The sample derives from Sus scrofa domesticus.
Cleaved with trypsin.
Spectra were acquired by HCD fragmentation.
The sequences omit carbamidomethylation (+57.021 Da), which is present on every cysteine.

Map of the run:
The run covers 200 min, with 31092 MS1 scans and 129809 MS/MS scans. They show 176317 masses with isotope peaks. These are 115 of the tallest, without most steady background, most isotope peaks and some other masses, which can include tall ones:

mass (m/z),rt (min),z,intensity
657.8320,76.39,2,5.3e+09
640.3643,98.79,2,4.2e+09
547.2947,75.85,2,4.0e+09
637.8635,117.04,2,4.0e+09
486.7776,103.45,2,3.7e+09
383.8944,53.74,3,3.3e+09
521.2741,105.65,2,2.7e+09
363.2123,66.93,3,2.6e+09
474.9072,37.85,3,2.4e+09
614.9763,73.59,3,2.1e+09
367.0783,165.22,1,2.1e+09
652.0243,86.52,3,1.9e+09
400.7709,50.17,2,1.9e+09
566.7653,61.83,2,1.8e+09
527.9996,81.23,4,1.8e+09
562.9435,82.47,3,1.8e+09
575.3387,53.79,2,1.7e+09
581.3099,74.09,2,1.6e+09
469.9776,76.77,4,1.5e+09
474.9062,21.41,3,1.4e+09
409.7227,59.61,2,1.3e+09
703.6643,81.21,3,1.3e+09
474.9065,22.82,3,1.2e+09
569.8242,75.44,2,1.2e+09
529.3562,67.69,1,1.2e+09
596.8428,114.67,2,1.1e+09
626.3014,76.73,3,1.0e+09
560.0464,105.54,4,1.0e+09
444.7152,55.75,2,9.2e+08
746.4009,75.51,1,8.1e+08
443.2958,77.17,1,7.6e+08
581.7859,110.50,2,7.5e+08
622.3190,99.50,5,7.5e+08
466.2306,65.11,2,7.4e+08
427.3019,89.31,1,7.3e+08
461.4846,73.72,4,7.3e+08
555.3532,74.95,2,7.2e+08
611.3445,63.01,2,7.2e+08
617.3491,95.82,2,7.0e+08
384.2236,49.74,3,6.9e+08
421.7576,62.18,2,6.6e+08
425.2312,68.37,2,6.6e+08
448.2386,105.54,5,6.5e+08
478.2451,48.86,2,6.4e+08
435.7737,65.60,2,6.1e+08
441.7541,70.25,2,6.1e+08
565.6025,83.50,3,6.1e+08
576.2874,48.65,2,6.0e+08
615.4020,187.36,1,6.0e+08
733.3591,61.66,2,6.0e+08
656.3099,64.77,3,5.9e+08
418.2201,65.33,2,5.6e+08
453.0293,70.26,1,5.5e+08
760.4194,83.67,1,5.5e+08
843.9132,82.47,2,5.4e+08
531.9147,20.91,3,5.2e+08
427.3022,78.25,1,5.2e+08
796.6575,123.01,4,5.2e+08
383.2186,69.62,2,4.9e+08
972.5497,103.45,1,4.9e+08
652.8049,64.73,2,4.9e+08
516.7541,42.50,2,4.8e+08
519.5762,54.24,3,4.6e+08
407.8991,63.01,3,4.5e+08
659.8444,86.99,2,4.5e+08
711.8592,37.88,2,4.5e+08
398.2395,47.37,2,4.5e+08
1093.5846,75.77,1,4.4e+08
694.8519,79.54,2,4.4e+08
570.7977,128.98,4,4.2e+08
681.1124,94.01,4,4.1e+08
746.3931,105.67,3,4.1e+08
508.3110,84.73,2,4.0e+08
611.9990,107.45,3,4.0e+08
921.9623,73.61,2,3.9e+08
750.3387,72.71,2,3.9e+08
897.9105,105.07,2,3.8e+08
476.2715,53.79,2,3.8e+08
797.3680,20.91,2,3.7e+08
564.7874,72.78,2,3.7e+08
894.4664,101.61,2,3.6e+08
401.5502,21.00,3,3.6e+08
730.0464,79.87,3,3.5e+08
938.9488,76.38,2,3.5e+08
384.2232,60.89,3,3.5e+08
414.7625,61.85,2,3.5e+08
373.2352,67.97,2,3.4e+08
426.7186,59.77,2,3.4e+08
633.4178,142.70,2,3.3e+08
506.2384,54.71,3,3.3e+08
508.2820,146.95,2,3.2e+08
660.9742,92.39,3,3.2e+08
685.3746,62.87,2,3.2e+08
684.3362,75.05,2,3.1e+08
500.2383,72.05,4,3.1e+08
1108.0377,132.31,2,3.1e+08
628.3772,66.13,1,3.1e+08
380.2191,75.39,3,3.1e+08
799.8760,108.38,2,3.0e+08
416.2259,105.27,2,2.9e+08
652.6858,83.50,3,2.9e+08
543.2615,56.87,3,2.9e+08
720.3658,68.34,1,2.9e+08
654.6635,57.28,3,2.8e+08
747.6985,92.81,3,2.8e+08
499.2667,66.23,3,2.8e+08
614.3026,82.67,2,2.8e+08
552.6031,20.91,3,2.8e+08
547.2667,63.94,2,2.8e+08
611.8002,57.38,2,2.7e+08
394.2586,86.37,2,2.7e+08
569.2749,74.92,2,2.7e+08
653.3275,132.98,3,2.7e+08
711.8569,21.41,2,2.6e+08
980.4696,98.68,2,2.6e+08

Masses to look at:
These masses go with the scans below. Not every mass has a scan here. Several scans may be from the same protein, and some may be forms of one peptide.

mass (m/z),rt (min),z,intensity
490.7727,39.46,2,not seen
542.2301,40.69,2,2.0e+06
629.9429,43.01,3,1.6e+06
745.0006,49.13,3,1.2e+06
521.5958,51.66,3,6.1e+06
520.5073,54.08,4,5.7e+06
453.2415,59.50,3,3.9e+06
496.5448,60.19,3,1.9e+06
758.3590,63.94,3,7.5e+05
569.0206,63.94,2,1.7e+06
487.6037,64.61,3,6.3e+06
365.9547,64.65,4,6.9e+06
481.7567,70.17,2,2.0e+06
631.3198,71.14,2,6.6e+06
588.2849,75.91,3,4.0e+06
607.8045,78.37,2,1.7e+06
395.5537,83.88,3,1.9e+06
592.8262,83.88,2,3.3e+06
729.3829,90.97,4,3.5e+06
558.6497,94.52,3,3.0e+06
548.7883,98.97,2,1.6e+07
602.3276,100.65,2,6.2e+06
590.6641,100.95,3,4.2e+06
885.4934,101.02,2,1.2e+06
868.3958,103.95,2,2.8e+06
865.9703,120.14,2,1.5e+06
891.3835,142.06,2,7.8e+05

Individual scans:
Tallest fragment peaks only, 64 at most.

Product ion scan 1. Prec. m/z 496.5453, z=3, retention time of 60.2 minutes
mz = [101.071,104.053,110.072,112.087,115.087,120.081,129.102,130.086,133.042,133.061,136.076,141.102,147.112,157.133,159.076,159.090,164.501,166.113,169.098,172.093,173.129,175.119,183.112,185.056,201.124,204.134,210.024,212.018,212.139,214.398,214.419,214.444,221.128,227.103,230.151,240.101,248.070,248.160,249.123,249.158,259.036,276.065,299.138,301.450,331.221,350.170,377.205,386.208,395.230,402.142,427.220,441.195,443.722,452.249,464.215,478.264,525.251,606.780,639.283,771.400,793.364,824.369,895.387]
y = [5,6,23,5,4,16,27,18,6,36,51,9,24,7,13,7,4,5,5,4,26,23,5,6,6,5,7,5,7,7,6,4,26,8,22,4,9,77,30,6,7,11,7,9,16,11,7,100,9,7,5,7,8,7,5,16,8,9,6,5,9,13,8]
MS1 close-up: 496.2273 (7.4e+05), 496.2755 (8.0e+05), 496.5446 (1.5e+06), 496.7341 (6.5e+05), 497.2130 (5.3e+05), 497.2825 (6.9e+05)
Proposed peptide: DCYYDPEVDRR
Chance of being right: 99%
Other candidates: -
From: Laminin subunit alpha-5 (A0A480YRQ6)
Interpreted peaks:
mz,ion
175.12,y1
331.22,y2
166.11,y2^2
771.40,y6
386.21,y6^2
443.72,y7^2
525.25,y8^2
606.78,y9^2
276.07,b2
377.21,y6-18^2
248.07,a2
441.20,DPEV internal
112.09,Imm-R-17
133.04,Imm-C(cam)
136.08,Imm-Y

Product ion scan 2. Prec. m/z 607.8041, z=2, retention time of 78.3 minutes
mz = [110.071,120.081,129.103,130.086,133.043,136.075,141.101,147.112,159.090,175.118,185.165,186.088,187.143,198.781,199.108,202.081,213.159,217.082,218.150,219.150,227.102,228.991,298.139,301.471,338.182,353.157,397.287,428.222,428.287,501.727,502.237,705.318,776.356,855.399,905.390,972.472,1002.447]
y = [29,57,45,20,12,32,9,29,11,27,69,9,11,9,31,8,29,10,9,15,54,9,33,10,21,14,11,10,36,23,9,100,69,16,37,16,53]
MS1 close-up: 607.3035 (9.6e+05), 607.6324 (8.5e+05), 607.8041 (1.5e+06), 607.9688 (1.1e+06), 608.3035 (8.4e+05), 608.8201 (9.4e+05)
Proposed peptide: VLPEAPCLCR
Chance of being right: 99%
Other candidates: -
From: Laminin subunit alpha-5 (A0A480YRQ6)
Interpreted peaks:
mz,ion
175.12,y1
705.32,y5
353.16,y5^2
776.36,y6
905.39,y7
1002.45,y8
501.73,y8^2
213.16,b2
185.17,a2
199.11,PE-28 internal
227.10,PE internal
298.14,PEA internal
133.04,Imm-C(cam)

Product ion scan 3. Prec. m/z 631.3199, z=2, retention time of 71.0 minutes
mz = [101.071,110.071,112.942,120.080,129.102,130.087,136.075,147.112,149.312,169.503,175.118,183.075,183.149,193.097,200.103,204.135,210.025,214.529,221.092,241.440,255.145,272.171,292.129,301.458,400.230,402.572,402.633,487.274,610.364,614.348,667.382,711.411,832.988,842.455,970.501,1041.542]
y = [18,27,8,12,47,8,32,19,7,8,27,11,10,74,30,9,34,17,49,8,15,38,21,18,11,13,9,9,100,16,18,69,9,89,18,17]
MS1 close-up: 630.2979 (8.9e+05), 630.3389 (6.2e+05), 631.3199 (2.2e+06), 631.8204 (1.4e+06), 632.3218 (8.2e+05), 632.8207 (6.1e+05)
Proposed peptide: GYAQMTPIQPR
Chance of being right: 99%
Other candidates: -
From: Laminin subunit alpha-5 (A0A480YRQ6)
Interpreted peaks:
mz,ion
175.12,y1
272.17,y2
400.23,y3
610.36,y5
711.41,y6
842.46,y7
970.50,y8
1041.54,y9
221.09,b2
292.13,b3
255.15,y2-17
193.10,a2
200.10,AQ internal
101.07,Imm-Q
136.08,Imm-Y

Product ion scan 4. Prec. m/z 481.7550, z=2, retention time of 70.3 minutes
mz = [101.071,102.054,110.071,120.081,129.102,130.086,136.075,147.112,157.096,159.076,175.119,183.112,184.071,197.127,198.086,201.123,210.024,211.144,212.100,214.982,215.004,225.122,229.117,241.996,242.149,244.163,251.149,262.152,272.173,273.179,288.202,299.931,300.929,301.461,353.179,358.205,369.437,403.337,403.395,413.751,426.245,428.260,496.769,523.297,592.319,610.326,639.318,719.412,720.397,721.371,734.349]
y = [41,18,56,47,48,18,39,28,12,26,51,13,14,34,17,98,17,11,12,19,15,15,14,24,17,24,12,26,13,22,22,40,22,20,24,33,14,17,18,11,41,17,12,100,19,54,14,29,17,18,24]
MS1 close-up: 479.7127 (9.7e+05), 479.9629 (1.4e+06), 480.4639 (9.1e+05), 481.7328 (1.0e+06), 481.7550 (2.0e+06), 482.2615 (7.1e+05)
Proposed peptide: [Gln->pyro-Glu]-QLQSPPGPR
Chance of being right: 99%
Other candidates: -
From: Laminin subunit alpha-5 (A0A480YRQ6)
Interpreted peaks:
mz,ion
175.12,y1
272.17,y2
426.25,y4
523.30,y5
262.15,y5^2
610.33,y6
225.12,b2
353.18,b3
592.32,y6-18
721.37,y7-17
197.13,a2
101.07,Imm-Q

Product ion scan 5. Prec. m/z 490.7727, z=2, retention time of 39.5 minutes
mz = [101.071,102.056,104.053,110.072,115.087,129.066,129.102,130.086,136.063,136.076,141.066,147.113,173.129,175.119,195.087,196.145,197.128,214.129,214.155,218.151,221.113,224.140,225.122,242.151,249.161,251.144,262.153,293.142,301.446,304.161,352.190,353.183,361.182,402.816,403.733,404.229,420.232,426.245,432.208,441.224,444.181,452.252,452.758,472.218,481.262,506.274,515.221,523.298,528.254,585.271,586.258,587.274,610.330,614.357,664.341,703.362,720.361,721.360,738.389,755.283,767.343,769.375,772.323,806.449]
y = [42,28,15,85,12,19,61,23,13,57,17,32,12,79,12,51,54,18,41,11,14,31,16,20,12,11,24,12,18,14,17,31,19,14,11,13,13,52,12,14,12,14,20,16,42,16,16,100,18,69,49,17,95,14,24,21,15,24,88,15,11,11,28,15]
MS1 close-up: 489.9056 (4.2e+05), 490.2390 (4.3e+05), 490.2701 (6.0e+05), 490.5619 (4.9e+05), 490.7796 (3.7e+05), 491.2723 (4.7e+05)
Proposed peptide: QLQSPPGPR selected as M+1
Chance of being right: 99%
Other candidates: -
From: Laminin subunit alpha-5 (A0A480YRQ6)
Interpreted peaks:
mz,ion
175.12,y1
426.25,y4
523.30,y5
262.15,y5^2
610.33,y6
738.39,y7
242.15,b2
506.27,y5-17
721.36,y7-17
361.18,y7-17^2
224.14,b2-18
225.12,b2-17
353.18,b3-17
101.07,a1
214.16,a2
481.26,p-18^2

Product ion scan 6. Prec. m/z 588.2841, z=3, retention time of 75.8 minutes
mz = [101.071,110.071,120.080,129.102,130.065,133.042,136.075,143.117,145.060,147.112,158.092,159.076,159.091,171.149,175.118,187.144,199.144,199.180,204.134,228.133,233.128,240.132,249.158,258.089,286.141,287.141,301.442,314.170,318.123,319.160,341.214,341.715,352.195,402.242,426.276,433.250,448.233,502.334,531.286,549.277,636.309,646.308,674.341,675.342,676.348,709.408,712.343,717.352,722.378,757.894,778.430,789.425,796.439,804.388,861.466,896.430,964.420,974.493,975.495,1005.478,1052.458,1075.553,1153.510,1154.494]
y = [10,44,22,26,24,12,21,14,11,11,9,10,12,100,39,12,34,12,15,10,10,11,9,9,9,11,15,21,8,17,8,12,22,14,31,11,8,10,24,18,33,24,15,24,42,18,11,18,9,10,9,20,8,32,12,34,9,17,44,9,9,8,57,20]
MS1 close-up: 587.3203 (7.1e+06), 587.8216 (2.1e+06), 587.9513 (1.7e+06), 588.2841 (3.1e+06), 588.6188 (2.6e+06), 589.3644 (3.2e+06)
Proposed peptide: GSLTLHPCPYSTLCR selected as M+1
Chance of being right: 99%
Other candidates: -
From: Laminin subunit alpha-5 (A0A480YRQ6)
Interpreted peaks:
mz,ion
175.12,y1
448.23,y3
549.28,y4
636.31,y5
896.43,y7
1153.51,y9
145.06,b2
158.09,y1-17
318.12,y2-17
240.13,b3-18
352.20,TLH internal
110.07,Imm-H
133.04,Imm-C(cam)
136.08,Imm-Y

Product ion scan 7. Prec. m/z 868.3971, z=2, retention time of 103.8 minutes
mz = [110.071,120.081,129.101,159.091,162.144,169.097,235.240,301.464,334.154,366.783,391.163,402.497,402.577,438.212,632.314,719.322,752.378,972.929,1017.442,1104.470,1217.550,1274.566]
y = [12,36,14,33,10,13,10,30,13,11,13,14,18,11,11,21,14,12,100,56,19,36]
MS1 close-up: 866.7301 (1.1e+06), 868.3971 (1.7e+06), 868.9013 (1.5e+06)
Proposed peptide: AGFWGLSPSNPEGCTR
Chance of being right: 90%
Other candidates: -
From: Laminin subunit alpha-5 (A0A480YRQ6)
Interpreted peaks:
mz,ion
719.32,y6
1017.44,y9
1104.47,y10
1217.55,y11
1274.57,y12
632.31,b6
334.15,FW internal
120.08,Imm-F
159.09,Imm-W

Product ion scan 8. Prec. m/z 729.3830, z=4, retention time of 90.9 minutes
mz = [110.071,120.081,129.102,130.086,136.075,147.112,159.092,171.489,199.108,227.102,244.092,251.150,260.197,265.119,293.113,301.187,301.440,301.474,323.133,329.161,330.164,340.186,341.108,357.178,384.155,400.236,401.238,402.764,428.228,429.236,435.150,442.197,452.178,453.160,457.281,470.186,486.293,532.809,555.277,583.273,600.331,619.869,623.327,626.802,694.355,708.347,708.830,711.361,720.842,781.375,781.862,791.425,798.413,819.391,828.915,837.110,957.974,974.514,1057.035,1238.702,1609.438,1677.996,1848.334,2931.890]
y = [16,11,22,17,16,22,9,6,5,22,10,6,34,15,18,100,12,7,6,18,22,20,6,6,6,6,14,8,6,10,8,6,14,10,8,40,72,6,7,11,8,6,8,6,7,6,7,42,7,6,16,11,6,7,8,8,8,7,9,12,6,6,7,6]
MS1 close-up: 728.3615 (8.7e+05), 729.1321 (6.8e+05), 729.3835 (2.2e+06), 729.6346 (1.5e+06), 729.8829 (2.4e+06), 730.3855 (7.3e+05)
Proposed peptide: YELHSETQRGDVFIPVESRPDVVLK selected as M+1
Chance of being right: 90%
Other candidates: -
From: Laminin subunit alpha-5 (A0A480YRQ6)
Interpreted peaks:
mz,ion
147.11,y1
260.20,y2
457.28,y8^2
1238.70,y11
619.87,y11^2
293.11,b2
781.86,b13^2
819.39,b21^3
129.10,y1-18
130.09,y1-17
265.12,a2
428.23,RGDV internal
110.07,Imm-H
120.08,Imm-F
136.08,Imm-Y

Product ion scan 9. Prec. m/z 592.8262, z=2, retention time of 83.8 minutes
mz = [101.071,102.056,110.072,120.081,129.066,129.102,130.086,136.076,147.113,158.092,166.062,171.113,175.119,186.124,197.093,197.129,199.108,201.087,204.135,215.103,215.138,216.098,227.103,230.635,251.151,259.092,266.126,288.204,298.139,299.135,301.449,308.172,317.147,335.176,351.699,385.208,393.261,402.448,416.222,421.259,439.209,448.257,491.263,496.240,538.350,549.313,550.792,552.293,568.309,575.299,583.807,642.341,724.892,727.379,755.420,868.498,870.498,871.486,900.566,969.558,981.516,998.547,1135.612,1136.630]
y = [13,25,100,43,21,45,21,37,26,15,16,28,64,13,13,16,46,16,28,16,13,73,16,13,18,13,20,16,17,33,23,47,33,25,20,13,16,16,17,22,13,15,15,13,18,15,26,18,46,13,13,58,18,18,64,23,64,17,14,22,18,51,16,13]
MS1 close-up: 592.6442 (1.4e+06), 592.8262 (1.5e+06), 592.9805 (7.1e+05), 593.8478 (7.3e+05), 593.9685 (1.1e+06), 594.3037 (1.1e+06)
Proposed peptide: TNTLLGHLMGK
Chance of being right: 99%
Other candidates: -
From: Laminin subunit alpha-5 (A0A480YRQ6)
Interpreted peaks:
mz,ion
147.11,y1
204.14,y2
335.18,y3
448.26,y4
642.34,y6
755.42,y7
868.50,y8
969.56,y9
216.10,b2
317.15,b3
981.52,b9
491.26,b9^2
129.10,y1-18
130.09,y1-17
186.12,y2-18
299.14,b3-18
308.17,LGH internal
421.26,LLGH internal
110.07,Imm-H

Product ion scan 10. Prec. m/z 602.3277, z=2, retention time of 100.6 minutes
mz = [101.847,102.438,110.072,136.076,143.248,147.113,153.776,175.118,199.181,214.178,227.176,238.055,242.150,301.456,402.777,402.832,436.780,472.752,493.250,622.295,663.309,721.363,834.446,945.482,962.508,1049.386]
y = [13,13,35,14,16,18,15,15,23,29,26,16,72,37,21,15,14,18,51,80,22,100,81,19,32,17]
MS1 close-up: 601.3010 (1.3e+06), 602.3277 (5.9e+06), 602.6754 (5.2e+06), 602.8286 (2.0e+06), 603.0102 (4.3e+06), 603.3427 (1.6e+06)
Proposed peptide: GALQLVEGNFR
Chance of being right: 99%
Other candidates: -
From: Laminin subunit alpha-5 (A0A480YRQ6)
Interpreted peaks:
mz,ion
175.12,y1
493.25,y4
622.30,y5
721.36,y6
834.45,y7
962.51,y8
242.15,b3
945.48,y8-17
472.75,y8-18^2

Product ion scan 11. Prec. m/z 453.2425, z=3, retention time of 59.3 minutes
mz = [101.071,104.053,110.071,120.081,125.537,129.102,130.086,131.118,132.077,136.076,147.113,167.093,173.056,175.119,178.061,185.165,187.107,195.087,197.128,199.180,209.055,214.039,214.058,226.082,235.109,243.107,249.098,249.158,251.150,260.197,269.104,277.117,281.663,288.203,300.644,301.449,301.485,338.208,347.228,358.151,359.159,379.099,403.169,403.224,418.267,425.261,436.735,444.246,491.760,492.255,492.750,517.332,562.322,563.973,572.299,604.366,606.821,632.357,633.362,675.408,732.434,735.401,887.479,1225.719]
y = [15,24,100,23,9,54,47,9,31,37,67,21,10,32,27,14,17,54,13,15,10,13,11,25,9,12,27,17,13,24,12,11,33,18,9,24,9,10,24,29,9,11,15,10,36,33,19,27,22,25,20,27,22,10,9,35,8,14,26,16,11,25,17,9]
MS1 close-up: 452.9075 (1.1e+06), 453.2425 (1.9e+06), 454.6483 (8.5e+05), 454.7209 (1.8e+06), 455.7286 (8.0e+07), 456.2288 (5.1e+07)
Proposed peptide: GHYLPDLHHLR
Chance of being right: 99%
Other candidates: -
From: Laminin subunit alpha-5 (A0A480YRQ6)
Interpreted peaks:
mz,ion
175.12,y1
288.20,y2
425.26,y3
562.32,y4
281.66,y4^2
675.41,y5
338.21,y5^2
887.48,y7
444.25,y7^2
195.09,b2
358.15,b3
167.09,a2
110.07,Imm-H
136.08,Imm-Y

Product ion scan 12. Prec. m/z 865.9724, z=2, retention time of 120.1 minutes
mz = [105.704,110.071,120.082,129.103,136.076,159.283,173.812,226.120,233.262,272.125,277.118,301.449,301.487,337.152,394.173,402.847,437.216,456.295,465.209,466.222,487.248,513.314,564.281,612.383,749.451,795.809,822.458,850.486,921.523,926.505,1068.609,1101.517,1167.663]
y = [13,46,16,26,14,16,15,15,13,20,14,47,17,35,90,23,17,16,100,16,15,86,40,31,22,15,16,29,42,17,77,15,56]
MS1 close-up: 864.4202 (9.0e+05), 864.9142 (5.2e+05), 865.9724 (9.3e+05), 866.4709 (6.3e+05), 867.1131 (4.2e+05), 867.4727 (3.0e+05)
Proposed peptide: [Gln->pyro-Glu]-QPQGAVVFATHVPALGR
Chance of being right: 99%
Other candidates: -
From: Laminin subunit alpha-5 (A0A480YRQ6)
Interpreted peaks:
mz,ion
513.31,y5
612.38,y6
749.45,y7
850.49,y8
921.52,y9
1068.61,y10
1167.66,y11
337.15,b3
394.17,b4
465.21,b5
564.28,b6
437.22,a5
226.12,PQ internal
110.07,Imm-H
120.08,Imm-F

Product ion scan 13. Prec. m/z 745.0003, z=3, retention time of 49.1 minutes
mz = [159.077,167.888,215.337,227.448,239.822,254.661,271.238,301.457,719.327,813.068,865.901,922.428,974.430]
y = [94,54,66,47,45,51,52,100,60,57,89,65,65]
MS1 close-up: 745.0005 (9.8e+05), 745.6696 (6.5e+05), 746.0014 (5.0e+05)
Proposed peptide: TGACLCRPNTQGPTCSEPAR
Chance of being right: 90%
Other candidates: -
From: Laminin subunit alpha-5 (A0A480YRQ6)
Interpreted peaks:
mz,ion
719.33,y6
974.43,y9
865.90,y15^2
922.43,y16^2
159.08,b2

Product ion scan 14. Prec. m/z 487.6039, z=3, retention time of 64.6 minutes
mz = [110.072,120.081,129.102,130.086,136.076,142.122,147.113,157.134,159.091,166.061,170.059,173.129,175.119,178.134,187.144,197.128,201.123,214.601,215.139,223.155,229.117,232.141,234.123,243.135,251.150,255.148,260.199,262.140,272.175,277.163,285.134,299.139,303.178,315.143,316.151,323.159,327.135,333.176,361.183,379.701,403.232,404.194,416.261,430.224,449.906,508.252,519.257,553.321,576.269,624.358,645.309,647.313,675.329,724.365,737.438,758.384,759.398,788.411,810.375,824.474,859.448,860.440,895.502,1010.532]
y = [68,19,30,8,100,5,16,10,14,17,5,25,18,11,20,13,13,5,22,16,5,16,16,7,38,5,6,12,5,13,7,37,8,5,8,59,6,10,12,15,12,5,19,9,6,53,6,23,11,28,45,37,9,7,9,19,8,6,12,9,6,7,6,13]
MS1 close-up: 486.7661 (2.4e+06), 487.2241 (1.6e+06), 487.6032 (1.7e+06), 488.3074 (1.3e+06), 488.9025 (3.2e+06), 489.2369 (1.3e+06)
Proposed peptide: LHSLDASIAHLQR
Chance of being right: 99%
Other candidates: -
From: Laminin subunit alpha-5 (A0A480YRQ6)
Interpreted peaks:
mz,ion
175.12,y1
303.18,y2
416.26,y3
553.32,y4
277.16,y4^2
624.36,y5
737.44,y6
824.47,y7
895.50,y8
1010.53,y9
449.91,y12^3
251.15,b2
724.37,b7
223.16,a2
316.15,SLD internal
110.07,Imm-H
Likely interfering peptide: LTLHFEGR (2+, m/z 486.77): b2 215.14, y2 232.14, y3 361.18, y4 508.25, y5 645.31, y7 859.45

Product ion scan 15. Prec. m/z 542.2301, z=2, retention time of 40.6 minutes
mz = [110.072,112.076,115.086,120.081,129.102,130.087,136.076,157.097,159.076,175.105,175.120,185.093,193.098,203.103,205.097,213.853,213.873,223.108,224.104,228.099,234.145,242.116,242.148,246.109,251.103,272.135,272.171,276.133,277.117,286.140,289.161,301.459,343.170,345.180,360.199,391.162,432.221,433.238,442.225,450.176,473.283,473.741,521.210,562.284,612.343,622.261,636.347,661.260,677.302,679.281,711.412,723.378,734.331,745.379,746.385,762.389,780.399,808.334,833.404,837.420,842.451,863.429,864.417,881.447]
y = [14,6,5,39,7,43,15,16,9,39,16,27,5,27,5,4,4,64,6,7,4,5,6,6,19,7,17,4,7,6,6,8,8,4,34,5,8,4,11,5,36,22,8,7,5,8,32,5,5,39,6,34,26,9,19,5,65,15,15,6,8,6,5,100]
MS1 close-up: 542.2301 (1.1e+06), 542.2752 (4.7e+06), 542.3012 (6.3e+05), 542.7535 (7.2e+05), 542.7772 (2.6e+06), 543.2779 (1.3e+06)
Proposed peptide: AGFEGTACDR
Chance of being right: 90%
Other candidates: -
From: Laminin subunit alpha-5 (A0A480YRQ6)
Interpreted peaks:
mz,ion
175.12,y1
450.18,y3
521.21,y4
622.26,y5
679.28,y6
808.33,y7
276.13,b3
272.14,y2-18
661.26,y6-18
120.08,Imm-F
Likely interfering peptide: TTTGSYIANR (2+, m/z 542.28): b2 203.10, y2 289.16, y3 360.20, y4 473.28, y5 636.35, y6 723.38, y7 780.40, y8 881.45

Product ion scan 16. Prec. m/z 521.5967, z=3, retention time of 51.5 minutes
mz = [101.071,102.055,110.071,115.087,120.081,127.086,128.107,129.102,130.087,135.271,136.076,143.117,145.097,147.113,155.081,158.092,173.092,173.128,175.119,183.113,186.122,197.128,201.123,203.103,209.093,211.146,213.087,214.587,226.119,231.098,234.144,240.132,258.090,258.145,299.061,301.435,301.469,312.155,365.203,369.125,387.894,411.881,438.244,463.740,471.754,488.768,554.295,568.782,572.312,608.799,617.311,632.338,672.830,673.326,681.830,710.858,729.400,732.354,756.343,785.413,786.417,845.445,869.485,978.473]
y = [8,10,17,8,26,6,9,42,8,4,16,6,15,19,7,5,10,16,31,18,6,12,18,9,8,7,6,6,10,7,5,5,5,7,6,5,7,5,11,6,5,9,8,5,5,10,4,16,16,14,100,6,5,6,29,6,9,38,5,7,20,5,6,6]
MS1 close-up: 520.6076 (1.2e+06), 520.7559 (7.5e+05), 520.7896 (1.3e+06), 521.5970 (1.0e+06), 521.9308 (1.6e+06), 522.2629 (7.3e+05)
Proposed peptide: VTEPCTFRPTAQR
Chance of being right: 99%
Other candidates: -
From: Laminin subunit alpha-5 (A0A480YRQ6)
Interpreted peaks:
mz,ion
175.12,y1
572.31,y5
438.24,y7^2
488.77,y8^2
568.78,y9^2
617.31,y10^2
681.83,y11^2
732.35,y12^2
201.12,b2
158.09,y1-17
608.80,y10-17^2
672.83,y11-18^2
183.11,b2-18
312.16,b3-18
173.13,a2
145.10,TA-28 internal
155.08,TA-18 internal
173.09,TA internal
203.10,TE-28 internal
213.09,TE-18 internal
231.10,TE internal
258.09,PC internal
101.07,Imm-Q
102.06,Imm-E
120.08,Imm-F
673.33,y11-18^2+i

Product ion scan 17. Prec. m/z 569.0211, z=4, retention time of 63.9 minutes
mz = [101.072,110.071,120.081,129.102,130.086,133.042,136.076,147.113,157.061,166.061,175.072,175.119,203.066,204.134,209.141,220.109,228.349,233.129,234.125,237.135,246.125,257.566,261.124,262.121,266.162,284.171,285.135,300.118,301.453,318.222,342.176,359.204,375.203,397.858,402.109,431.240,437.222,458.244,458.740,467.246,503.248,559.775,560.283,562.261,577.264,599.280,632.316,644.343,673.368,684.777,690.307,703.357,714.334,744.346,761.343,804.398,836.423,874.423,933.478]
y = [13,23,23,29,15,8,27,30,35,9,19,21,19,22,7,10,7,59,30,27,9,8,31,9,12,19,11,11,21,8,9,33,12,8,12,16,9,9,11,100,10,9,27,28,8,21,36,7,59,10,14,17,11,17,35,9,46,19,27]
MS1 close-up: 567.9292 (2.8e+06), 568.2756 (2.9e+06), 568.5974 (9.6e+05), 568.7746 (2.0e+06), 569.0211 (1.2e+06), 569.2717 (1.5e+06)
Proposed peptide: VHCISTHGTFGPSSTACLPSR selected as M+1
Chance of being right: 90%
Other candidates: -
From: Laminin subunit alpha-5 (A0A480YRQ6)
Interpreted peaks:
mz,ion
175.12,y1
359.20,y3
632.32,y5
703.36,y6
804.40,y7
237.14,b2
599.28,b11^2
342.18,y3-17
209.14,a2
110.07,Imm-H
120.08,Imm-F
133.04,Imm-C(cam)

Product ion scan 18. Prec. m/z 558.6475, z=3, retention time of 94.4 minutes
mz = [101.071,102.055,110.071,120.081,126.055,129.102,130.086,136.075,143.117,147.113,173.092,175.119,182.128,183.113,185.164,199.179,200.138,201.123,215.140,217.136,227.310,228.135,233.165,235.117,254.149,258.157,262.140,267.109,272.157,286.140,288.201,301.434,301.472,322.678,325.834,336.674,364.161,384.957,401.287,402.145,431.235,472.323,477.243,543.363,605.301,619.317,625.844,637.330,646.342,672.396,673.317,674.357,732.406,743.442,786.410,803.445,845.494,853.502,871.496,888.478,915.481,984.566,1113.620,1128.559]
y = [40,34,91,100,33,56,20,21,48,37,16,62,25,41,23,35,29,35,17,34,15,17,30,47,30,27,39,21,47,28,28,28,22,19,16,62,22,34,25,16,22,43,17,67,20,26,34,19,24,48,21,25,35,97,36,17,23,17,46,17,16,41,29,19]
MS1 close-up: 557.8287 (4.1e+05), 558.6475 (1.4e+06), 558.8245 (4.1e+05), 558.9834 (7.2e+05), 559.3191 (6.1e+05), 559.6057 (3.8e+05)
Proposed peptide: QVVPHELQAEAALLR
Chance of being right: 99%
Other candidates: -
From: Laminin subunit alpha-5 (A0A480YRQ6)
Interpreted peaks:
mz,ion
175.12,y1
288.20,y2
401.29,y3
472.32,y4
543.36,y5
672.40,y6
743.44,y7
871.50,y8
984.57,y9
1113.62,y10
625.84,y11^2
228.14,b2
803.45,b7
637.33,b12^2
853.50,y8-18
272.16,b5-18^2
673.32,b6-17
336.67,b6-18^2
786.41,b7-17
101.07,a1
200.14,a2
235.12,PH internal
267.11,HE internal
364.16,PHE internal
477.24,PHEL internal
605.30,PHELQ internal
102.06,Imm-E
110.07,Imm-H

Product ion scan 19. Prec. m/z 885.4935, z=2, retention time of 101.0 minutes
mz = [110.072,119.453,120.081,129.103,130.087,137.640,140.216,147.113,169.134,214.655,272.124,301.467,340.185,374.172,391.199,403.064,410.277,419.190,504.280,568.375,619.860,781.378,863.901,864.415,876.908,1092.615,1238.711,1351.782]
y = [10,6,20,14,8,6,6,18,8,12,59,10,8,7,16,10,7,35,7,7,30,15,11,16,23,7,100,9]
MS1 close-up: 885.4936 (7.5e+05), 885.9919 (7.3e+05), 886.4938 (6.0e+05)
Proposed peptide: GDVFIPVESRPDVVLK
Chance of being right: 90%
Other candidates: -
From: Laminin subunit alpha-5 (A0A480YRQ6)
Interpreted peaks:
mz,ion
147.11,y1
1238.71,y11
619.86,y11^2
1351.78,y12
272.12,b3
419.19,b4
129.10,y1-18
130.09,y1-17
391.20,a4
120.08,Imm-F

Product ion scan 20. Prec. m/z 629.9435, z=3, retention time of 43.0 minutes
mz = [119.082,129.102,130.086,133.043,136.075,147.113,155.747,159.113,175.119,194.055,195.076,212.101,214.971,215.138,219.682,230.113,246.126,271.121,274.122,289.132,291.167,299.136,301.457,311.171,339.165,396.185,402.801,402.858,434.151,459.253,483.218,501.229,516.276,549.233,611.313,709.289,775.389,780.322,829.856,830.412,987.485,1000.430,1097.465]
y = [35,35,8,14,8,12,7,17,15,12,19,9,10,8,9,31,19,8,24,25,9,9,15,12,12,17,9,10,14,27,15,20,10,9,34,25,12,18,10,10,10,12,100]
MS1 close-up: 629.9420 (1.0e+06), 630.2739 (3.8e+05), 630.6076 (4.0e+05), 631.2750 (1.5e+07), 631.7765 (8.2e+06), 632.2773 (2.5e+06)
Proposed peptide: TQCLCKPGYAGTSCER
Chance of being right: 90%
Other candidates: -
From: Laminin subunit alpha-5 (A0A480YRQ6)
Interpreted peaks:
mz,ion
175.12,y1
709.29,y6
780.32,y7
1000.43,y9
1097.47,y10
549.23,y10^2
829.86,y14^2
230.11,b2
396.19,b6^2
212.10,b2-18
434.15,CLC internal
133.04,Imm-C(cam)
136.08,Imm-Y

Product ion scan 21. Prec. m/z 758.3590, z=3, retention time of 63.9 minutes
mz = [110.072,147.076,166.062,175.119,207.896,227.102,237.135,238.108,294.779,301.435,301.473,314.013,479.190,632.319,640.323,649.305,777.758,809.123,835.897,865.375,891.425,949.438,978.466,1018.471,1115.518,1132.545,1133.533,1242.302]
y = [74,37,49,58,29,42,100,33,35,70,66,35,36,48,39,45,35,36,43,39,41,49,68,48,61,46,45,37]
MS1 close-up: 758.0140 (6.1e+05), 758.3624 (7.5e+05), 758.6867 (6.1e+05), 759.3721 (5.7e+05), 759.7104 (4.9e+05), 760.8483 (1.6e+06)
Proposed peptide: VHCISTHGTFGPSSTACLPSR selected as M+1
Chance of being right: 90%
Other candidates: -
From: Laminin subunit alpha-5 (A0A480YRQ6)
Interpreted peaks:
mz,ion
175.12,y1
632.32,y5
978.47,y9
1132.55,y11
1018.47,y19^2
237.14,b2
1115.52,y11-17
110.07,Imm-H

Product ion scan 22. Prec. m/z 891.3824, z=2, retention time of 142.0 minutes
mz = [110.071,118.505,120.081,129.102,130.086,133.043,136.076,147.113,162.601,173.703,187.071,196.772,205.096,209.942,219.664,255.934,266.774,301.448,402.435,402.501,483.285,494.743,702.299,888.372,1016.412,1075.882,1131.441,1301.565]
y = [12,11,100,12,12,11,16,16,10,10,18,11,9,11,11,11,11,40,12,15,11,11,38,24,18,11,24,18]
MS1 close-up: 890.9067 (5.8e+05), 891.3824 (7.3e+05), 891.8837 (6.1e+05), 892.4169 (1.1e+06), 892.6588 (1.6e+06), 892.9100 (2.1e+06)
Proposed peptide: EGFFGLDQADYFGCR
Chance of being right: 90%
Other candidates: -
From: Laminin subunit alpha-5 (A0A480YRQ6)
Interpreted peaks:
mz,ion
702.30,y5
888.37,y7
1016.41,y8
1131.44,y9
1301.57,y11
187.07,b2
205.10,GF internal
120.08,Imm-F
133.04,Imm-C(cam)
136.08,Imm-Y

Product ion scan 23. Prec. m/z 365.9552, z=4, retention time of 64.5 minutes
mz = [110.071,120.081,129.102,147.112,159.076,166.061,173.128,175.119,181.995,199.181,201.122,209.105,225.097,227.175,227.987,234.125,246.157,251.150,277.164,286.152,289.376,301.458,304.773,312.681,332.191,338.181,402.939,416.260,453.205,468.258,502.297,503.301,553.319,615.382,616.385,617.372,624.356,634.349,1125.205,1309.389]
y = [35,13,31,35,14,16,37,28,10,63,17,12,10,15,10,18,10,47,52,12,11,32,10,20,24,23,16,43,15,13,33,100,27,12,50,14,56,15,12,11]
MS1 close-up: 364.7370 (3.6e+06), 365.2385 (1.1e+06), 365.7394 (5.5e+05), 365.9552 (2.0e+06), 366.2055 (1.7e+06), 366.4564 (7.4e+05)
Same neutral mass as scan 14, at another charge and at about the same time. Shared peaks include that scan's b2, y1, y3, y4, y4^2 and y5.
Proposed peptide: LHSLDASIAHLQR
Chance of being right: 99%
Other candidates: -
From: Laminin subunit alpha-5 (A0A480YRQ6)
Interpreted peaks:
mz,ion
175.12,y1
416.26,y3
553.32,y4
277.16,y4^2
624.36,y5
312.68,y5^2
251.15,b2
338.18,b3
286.15,y2-17
453.21,HSLD internal
110.07,Imm-H

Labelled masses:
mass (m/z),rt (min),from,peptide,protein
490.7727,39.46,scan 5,QLQSPPGPR selected as M+1,Laminin subunit alpha-5 (A0A480YRQ6)
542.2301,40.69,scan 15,AGFEGTACDR,Laminin subunit alpha-5 (A0A480YRQ6)
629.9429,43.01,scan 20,TQCLCKPGYAGTSCER,Laminin subunit alpha-5 (A0A480YRQ6)
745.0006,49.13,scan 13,TGACLCRPNTQGPTCSEPAR,Laminin subunit alpha-5 (A0A480YRQ6)
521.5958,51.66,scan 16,VTEPCTFRPTAQR,Laminin subunit alpha-5 (A0A480YRQ6)
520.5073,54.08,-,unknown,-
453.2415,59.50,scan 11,GHYLPDLHHLR,Laminin subunit alpha-5 (A0A480YRQ6)
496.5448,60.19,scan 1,DCYYDPEVDRR,Laminin subunit alpha-5 (A0A480YRQ6)
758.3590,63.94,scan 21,VHCISTHGTFGPSSTACLPSR selected as M+1,Laminin subunit alpha-5 (A0A480YRQ6)
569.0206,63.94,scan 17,VHCISTHGTFGPSSTACLPSR selected as M+1,Laminin subunit alpha-5 (A0A480YRQ6)
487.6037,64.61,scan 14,LHSLDASIAHLQR,Laminin subunit alpha-5 (A0A480YRQ6)
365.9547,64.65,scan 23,LHSLDASIAHLQR,Laminin subunit alpha-5 (A0A480YRQ6)
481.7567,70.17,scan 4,[Gln->pyro-Glu]-QLQSPPGPR,Laminin subunit alpha-5 (A0A480YRQ6)
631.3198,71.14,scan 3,GYAQMTPIQPR,Laminin subunit alpha-5 (A0A480YRQ6)
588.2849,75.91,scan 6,GSLTLHPCPYSTLCR selected as M+1,Laminin subunit alpha-5 (A0A480YRQ6)
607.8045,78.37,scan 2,VLPEAPCLCR,Laminin subunit alpha-5 (A0A480YRQ6)
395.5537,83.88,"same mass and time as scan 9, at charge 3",TNTLLGHLMGK,Laminin subunit alpha-5 (A0A480YRQ6)
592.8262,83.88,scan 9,TNTLLGHLMGK,Laminin subunit alpha-5 (A0A480YRQ6)
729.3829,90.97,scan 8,YELHSETQRGDVFIPVESRPDVVLK selected as M+1,Laminin subunit alpha-5 (A0A480YRQ6)
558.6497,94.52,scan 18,QVVPHELQAEAALLR,Laminin subunit alpha-5 (A0A480YRQ6)
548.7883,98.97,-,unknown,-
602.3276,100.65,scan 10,GALQLVEGNFR,Laminin subunit alpha-5 (A0A480YRQ6)
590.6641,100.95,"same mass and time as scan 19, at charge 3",GDVFIPVESRPDVVLK,Laminin subunit alpha-5 (A0A480YRQ6)
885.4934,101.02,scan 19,GDVFIPVESRPDVVLK,Laminin subunit alpha-5 (A0A480YRQ6)
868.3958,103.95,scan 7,AGFWGLSPSNPEGCTR,Laminin subunit alpha-5 (A0A480YRQ6)
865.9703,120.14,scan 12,[Gln->pyro-Glu]-QPQGAVVFATHVPALGR,Laminin subunit alpha-5 (A0A480YRQ6)
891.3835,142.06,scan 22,EGFFGLDQADYFGCR,Laminin subunit alpha-5 (A0A480YRQ6)

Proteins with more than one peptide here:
- Scans 1, 2, 3, 4, 5, 6, 7, 8, 9, 10, 11, 12, 13, 14, 15, 16, 17, 18, 19, 20, 21, 22 and 23: 20 peptides of Laminin subunit alpha-5 (A0A480YRQ6). These scans cover residues 265-275, 366-376, 563-572, 735-744, 757-772, 810-824, 842-872, 902-912, 1024-1036, 1135-1149, 1201-1221, 1279-1295, 1670-1684, 1719-1743, 1765-1775, 1941-1956 and 2212-2233 of its 3707 residues.